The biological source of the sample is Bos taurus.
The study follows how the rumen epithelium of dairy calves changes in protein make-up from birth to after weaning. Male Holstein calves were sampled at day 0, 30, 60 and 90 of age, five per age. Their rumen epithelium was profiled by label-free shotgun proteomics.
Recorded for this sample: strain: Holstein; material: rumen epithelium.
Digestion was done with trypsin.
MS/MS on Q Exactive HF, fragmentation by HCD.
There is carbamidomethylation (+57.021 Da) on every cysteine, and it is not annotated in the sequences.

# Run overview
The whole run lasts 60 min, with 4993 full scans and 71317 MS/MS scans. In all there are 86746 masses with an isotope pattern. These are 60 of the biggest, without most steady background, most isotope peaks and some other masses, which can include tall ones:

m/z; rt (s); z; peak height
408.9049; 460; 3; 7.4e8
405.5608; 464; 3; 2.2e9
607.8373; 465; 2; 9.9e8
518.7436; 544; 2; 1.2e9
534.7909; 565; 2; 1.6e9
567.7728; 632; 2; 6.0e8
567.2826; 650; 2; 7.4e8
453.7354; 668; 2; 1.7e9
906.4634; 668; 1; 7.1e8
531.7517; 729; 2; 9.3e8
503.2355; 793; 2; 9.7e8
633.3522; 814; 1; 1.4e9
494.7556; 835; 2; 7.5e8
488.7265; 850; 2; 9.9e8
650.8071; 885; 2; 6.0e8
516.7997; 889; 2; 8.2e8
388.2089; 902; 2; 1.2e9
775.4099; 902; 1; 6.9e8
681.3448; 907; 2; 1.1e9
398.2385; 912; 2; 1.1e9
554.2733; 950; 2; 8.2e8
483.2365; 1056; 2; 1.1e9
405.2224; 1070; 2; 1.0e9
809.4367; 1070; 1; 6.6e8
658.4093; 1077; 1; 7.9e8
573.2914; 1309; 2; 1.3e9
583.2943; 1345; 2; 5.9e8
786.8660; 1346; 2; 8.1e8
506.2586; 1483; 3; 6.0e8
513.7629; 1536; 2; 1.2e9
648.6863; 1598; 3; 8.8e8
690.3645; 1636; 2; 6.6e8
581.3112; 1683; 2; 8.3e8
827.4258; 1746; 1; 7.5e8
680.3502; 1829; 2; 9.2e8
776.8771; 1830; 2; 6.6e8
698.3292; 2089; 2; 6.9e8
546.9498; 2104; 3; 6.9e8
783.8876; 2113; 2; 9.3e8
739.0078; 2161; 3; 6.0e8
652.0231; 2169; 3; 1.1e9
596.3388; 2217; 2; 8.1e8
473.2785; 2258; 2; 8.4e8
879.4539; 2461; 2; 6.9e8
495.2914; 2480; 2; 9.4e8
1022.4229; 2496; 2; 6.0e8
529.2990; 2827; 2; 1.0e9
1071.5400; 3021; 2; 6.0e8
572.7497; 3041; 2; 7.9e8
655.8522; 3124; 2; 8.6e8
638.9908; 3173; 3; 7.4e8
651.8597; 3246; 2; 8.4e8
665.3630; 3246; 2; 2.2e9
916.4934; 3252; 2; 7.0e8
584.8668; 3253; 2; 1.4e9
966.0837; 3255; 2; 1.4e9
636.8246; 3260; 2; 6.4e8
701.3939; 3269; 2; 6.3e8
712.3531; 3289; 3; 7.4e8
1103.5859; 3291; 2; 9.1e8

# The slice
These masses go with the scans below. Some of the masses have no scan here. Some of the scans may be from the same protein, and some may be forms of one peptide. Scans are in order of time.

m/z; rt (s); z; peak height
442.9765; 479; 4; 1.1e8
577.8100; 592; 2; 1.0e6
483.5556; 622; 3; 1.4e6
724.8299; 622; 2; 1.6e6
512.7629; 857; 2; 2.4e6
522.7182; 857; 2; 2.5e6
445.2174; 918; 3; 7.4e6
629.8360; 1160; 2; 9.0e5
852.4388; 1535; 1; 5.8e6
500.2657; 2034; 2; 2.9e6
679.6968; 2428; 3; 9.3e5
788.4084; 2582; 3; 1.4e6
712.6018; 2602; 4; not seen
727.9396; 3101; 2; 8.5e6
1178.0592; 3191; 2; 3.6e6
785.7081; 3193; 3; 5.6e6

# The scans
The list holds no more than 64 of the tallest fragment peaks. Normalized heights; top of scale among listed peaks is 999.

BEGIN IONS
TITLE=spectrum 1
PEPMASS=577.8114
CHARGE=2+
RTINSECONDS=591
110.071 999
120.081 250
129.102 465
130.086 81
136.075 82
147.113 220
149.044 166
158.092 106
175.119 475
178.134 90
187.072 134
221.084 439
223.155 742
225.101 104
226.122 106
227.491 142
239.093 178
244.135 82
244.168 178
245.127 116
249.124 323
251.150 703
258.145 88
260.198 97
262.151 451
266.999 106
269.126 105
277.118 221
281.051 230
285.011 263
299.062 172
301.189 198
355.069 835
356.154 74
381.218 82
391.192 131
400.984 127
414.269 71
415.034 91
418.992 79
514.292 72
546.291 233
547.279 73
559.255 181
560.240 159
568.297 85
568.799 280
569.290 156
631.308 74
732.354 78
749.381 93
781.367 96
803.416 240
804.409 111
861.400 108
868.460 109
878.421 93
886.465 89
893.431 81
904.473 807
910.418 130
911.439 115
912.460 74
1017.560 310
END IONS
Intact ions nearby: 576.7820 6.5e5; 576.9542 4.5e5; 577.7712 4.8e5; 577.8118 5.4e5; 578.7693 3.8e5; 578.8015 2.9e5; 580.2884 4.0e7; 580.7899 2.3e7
Peptide: HLTSSSQLGPK (prob. 99%)
Marked peaks: imm. H = 110.07; y1-18 = 129.10; y1-17 = 130.09; y1 = 147.11; a2 = 223.16; y2 = 244.17; b2 = 251.15; y3 = 301.19; y4 = 414.27; prec-18^2+ = 568.80; prec-17^2+ = 569.29; y8 = 803.42; y9-18 = 886.47; b9-18 = 893.43; y9 = 904.47; y10 = 1017.56

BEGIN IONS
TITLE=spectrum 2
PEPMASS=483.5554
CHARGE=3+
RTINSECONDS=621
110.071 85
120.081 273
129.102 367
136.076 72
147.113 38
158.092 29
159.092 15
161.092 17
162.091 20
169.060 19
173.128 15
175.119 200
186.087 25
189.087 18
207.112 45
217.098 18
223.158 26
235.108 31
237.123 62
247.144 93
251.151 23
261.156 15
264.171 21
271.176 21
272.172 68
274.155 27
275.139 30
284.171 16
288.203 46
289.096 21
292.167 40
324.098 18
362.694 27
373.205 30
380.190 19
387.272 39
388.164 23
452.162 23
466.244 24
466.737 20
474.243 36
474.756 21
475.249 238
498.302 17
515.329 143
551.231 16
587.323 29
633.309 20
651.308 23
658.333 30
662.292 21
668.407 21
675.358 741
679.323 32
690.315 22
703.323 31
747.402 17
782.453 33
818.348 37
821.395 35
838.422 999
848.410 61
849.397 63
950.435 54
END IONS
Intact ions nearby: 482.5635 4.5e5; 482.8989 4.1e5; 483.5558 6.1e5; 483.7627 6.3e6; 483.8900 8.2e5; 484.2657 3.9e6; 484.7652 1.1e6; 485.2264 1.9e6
Peptide: FSTYTSEKDENK (prob. 90%)
Marked peaks: imm. F = 120.08; y1-18 = 129.10; imm. Y = 136.08; y1 = 147.11; a2 = 207.11; b2-18 = 217.10; b2 = 235.11; y2 = 261.16; y7 = 849.40

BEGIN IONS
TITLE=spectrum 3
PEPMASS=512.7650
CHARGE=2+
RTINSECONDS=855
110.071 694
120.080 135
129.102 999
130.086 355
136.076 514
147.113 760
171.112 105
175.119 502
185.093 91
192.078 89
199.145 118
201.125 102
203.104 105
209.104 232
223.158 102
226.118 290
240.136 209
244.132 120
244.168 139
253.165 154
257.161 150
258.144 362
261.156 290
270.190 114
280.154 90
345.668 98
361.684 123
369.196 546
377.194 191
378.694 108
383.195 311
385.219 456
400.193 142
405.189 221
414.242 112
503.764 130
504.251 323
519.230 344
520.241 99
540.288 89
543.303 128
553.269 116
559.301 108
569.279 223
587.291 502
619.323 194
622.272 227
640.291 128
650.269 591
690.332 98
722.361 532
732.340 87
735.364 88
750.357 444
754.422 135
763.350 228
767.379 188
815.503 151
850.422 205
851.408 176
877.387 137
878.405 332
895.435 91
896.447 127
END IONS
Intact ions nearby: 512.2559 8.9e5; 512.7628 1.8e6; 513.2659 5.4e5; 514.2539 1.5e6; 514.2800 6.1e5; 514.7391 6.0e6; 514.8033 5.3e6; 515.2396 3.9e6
Peptide: KNYLNMNK (prob. 98%)
Marked peaks: y1-18 = 129.10; y1-17 = 130.09; imm. Y = 136.08; y1 = 147.11; b2-17 = 226.12; y2-17 = 244.13; y2 = 261.16; prec-18^2+ = 503.76; prec-17^2+ = 504.25; y5 = 619.32

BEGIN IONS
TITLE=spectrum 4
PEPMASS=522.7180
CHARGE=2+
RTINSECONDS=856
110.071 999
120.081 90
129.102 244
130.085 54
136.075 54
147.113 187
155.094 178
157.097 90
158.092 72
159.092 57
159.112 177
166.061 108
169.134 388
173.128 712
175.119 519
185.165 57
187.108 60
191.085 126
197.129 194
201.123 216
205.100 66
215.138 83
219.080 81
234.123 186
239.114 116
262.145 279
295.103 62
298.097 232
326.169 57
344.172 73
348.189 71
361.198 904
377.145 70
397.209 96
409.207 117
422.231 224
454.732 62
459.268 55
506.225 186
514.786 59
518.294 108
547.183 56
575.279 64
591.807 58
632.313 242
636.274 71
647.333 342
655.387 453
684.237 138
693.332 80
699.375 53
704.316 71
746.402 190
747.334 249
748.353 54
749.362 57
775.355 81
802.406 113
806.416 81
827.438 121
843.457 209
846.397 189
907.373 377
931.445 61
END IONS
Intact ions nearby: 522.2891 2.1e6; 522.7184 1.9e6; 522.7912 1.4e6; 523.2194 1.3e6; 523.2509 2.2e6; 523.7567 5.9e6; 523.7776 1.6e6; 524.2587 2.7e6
Peptide: HCN(+0.98)GVDWR (prob. 99%)
Marked peaks: imm. H = 110.07; y1-17 = 158.09; imm. W = 159.09; y1 = 175.12; b2 = 298.10; y2-17 = 344.17; y2 = 361.20; y5 = 632.31; b6 = 684.24; y6 = 747.33; y7 = 907.37

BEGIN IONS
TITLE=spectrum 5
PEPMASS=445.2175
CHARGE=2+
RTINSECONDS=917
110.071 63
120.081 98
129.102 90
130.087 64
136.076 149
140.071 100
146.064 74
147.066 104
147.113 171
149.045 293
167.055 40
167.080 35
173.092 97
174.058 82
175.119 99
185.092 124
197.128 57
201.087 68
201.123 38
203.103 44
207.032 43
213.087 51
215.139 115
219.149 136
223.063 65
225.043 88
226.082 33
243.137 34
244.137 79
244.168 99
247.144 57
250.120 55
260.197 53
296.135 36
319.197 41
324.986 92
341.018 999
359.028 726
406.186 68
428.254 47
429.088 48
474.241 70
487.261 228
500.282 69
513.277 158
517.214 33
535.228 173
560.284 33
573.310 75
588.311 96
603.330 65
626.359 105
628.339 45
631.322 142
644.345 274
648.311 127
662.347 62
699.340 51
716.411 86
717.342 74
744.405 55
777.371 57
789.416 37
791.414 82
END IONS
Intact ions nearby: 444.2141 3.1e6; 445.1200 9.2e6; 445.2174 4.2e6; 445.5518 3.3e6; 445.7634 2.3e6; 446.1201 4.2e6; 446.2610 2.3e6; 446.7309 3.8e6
Peptide: not identified

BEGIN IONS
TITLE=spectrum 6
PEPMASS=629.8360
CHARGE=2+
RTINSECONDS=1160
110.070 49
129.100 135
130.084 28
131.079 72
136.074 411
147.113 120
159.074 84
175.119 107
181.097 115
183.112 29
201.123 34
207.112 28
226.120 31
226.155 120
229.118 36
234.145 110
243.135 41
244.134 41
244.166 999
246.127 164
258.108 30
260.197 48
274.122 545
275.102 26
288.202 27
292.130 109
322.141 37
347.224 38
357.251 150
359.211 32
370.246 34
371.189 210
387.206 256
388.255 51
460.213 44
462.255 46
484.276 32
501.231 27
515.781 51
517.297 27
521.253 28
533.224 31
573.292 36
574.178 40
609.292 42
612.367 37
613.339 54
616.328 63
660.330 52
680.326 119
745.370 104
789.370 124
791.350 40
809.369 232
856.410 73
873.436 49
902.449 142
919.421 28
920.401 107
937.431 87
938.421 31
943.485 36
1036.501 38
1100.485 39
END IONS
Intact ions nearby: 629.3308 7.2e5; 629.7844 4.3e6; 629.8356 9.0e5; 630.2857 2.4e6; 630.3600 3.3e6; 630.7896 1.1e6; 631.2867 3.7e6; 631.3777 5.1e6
Peptide: IDKLEQDIER (prob. 90%)
Marked peaks: y1 = 175.12; a2 = 201.12; b2 = 229.12; y8^2+ = 515.78; y9^2+ = 573.29; y5 = 660.33; y6 = 789.37; y7 = 902.45
Likely co-fragmented peptide: SAYQEAM(+15.99)DISK/2 at m/z 629.78, with y1 = 147.11; b2 = 159.07; y2 = 234.15; b3 = 322.14; y4 = 462.26; y5 = 609.29; y6 = 680.33; y7 = 809.37; y8 = 937.43; y9 = 1100.49

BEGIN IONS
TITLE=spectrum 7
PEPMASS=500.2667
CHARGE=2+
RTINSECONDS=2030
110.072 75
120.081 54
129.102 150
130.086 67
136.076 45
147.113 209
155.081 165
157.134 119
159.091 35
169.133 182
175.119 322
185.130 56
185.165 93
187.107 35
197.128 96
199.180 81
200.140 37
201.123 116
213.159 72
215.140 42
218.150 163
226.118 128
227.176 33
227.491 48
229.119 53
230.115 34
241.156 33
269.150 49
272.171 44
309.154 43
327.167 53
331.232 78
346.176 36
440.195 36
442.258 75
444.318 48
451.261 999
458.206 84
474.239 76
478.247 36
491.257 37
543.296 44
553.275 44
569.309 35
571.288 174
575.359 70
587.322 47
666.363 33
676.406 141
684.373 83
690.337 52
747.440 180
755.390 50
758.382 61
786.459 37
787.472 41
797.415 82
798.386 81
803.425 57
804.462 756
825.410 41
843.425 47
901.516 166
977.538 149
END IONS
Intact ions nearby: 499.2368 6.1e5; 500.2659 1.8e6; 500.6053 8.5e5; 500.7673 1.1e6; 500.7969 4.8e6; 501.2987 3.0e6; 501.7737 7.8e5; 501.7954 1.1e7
Peptide: unassigned

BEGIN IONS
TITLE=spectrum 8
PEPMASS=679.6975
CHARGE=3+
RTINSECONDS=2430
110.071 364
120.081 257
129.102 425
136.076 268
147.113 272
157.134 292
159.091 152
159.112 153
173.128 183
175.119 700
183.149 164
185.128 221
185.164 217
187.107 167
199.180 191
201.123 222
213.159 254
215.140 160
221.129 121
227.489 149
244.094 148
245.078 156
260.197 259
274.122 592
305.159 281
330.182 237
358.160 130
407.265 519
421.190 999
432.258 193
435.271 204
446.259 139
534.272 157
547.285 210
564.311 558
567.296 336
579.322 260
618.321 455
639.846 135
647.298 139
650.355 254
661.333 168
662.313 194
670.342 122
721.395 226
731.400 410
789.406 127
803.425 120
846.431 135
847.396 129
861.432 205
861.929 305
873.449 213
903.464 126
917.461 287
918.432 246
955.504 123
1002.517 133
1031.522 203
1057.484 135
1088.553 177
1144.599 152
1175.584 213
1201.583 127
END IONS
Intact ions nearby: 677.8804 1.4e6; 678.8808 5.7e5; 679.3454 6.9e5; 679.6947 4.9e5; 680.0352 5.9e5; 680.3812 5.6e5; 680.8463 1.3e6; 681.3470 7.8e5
Peptide: KYSVLTEKDEILADVASR (prob. 90%)
Marked peaks: imm. Y = 136.08; y1 = 175.12; y4 = 432.26; y5 = 547.29; y6 = 618.32; y7 = 731.40; b14^2+ = 803.43; y10 = 1088.55; b10-18 = 1175.58

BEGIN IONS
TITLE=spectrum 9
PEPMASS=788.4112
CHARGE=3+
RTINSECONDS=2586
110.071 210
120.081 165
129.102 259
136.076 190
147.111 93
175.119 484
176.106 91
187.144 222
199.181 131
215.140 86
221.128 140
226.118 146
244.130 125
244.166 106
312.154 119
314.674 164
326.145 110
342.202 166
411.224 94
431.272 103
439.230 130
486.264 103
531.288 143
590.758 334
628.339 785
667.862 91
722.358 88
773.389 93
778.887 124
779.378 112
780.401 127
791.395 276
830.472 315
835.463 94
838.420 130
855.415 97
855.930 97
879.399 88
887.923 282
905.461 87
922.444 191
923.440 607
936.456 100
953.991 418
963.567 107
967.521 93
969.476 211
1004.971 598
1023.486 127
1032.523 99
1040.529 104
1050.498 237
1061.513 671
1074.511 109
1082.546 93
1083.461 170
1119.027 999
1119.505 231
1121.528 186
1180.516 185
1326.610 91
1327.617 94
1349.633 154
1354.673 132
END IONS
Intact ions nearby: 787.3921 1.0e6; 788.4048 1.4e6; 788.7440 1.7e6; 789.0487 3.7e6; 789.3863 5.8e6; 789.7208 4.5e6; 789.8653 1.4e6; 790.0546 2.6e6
Peptide: GGGLTAPVDIQGCVAHPSSTLLGR (prob. 90%)
Marked peaks: imm. H = 110.07; y1 = 175.12; b6-18 = 439.23; y8 = 830.47; y16^2+ = 855.93; y17^2+ = 905.46; y18^2+ = 953.99; y9 = 967.52; y13 = 1354.67

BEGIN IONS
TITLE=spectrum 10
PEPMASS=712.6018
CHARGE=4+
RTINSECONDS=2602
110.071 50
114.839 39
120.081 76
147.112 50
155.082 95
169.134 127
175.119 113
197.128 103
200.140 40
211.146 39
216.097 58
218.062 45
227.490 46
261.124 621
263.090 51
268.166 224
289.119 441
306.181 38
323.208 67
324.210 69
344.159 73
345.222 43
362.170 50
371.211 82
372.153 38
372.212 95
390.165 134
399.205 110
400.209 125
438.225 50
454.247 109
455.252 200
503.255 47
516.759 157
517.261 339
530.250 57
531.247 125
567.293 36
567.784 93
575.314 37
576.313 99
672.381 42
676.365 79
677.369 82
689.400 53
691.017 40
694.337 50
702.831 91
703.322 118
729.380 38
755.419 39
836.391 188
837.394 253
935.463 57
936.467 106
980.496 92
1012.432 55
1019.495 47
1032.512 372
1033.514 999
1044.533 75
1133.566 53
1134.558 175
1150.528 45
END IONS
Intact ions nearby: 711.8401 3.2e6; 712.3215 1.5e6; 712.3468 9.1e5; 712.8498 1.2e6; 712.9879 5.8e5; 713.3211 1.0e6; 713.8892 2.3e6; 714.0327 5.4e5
Peptide: GCSQVNIQGDFMHSRPPGVLVASYAR at M+1 (prob. 45%)
Marked peaks: imm. H = 110.07; imm. F = 120.08; y1 = 175.12; b2 = 218.06; y5 = 567.29; y14^2+ = 755.42; y18^2+ = 980.50; y19^2+ = 1044.53

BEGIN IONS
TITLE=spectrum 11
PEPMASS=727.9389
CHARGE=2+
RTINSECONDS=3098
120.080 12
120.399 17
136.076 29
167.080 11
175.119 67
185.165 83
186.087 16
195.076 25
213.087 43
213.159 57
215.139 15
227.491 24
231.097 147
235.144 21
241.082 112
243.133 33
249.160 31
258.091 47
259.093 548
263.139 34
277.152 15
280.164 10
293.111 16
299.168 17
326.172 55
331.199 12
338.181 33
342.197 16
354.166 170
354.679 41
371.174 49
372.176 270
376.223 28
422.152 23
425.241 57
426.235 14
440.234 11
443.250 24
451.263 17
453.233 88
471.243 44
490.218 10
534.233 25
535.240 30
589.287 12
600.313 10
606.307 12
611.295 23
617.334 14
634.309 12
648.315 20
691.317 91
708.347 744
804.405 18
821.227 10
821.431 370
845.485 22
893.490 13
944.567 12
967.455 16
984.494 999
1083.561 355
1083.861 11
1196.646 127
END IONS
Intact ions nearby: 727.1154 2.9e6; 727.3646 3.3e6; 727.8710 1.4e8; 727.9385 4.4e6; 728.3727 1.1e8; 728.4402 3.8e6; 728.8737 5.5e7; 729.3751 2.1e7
Peptide: unidentified
Part of the spectrum fits: EELVYLPCIYR/2 at m/z 727.87, with y1 = 175.12; b2 = 259.09; y2 = 338.18; b3 = 372.18; y3 = 451.26; b4 = 471.24; y4 = 611.30; b5 = 634.31; y5 = 708.35; y6 = 821.43; y7 = 984.49; y8 = 1083.56; y9 = 1196.65

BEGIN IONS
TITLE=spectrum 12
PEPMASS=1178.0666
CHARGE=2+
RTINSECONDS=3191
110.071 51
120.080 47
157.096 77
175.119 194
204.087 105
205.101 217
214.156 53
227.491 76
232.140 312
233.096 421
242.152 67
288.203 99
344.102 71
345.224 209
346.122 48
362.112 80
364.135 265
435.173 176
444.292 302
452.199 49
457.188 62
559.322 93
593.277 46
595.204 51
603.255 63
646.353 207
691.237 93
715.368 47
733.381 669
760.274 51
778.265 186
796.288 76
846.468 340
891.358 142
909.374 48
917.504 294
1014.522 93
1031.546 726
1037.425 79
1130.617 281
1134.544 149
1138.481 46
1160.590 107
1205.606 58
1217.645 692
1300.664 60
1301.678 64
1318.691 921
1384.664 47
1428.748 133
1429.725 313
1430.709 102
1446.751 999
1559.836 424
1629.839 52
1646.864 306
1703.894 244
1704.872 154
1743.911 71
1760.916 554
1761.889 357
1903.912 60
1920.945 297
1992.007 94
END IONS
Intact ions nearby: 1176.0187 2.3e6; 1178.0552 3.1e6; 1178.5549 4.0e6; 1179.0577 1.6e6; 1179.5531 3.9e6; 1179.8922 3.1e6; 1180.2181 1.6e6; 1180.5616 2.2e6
Peptide: TMMACGGSIQTSVNALSSDVLGR (prob. 99%)
Marked peaks: y1 = 175.12; a2 = 205.10; internal IQ-28 = 214.16; y2 = 232.14; b2 = 233.10; internal IQ = 242.15; y3 = 345.22; b3-18 = 346.12; internal CGGS = 362.11; b3 = 364.14; b4 = 435.17; y4 = 444.29; y5 = 559.32; b5 = 595.20; y6 = 646.35; b7-18 = 691.24; y7-18 = 715.37; y7 = 733.38; b8-18 = 778.27; b8 = 796.29; y8 = 846.47; b9-18 = 891.36; y9 = 917.50; y10-17 = 1014.52; y10 = 1031.55; b10 = 1037.43; y11 = 1130.62; b11 = 1138.48; y12 = 1217.65; y13-17 = 1301.68; y13 = 1318.69; y14-18 = 1428.75; y14-17 = 1429.73; y14 = 1446.75; y15 = 1559.84; y16-17 = 1629.84; y16 = 1646.86; y17 = 1703.89; y18 = 1760.92; y19-17 = 1903.91; y19 = 1920.95

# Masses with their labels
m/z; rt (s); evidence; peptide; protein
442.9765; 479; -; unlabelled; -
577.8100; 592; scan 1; HLTSSSQLGPK; MAST4
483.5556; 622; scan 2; FSTYTSEKDENK; ZC3H15
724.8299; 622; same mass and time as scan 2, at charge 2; FSTYTSEKDENK; ZC3H15
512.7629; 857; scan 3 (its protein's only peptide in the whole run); KNYLNMNK; St6 Gal I (rests on one peptide)
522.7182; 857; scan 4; HCN(+0.98)GVDWR; EIF3D
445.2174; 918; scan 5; unlabelled; -
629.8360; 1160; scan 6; IDKLEQDIER; ZC3H15
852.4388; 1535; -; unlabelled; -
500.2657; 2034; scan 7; unlabelled; -
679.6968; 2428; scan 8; KYSVLTEKDEILADVASR; ATG4B
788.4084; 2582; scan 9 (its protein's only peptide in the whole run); GGGLTAPVDIQGCVAHPSSTLLGR; CD177 (rests on one peptide)
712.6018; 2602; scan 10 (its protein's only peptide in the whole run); GCSQVNIQGDFMHSRPPGVLVASYAR at M+1 (only a guess); CD177, if the peptide is right (rests on one peptide)
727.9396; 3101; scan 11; unlabelled; -
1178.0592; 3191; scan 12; TMMACGGSIQTSVNALSSDVLGR; CCT7
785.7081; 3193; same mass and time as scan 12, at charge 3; TMMACGGSIQTSVNALSSDVLGR; CCT7

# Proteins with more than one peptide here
- Scans 2 and 6: 2 peptides of Zinc finger CCCH domain-containing protein 15 (ZC3H15, Q1RMM1). These scans cover residues 267-276 and 355-366 of its 426 residues.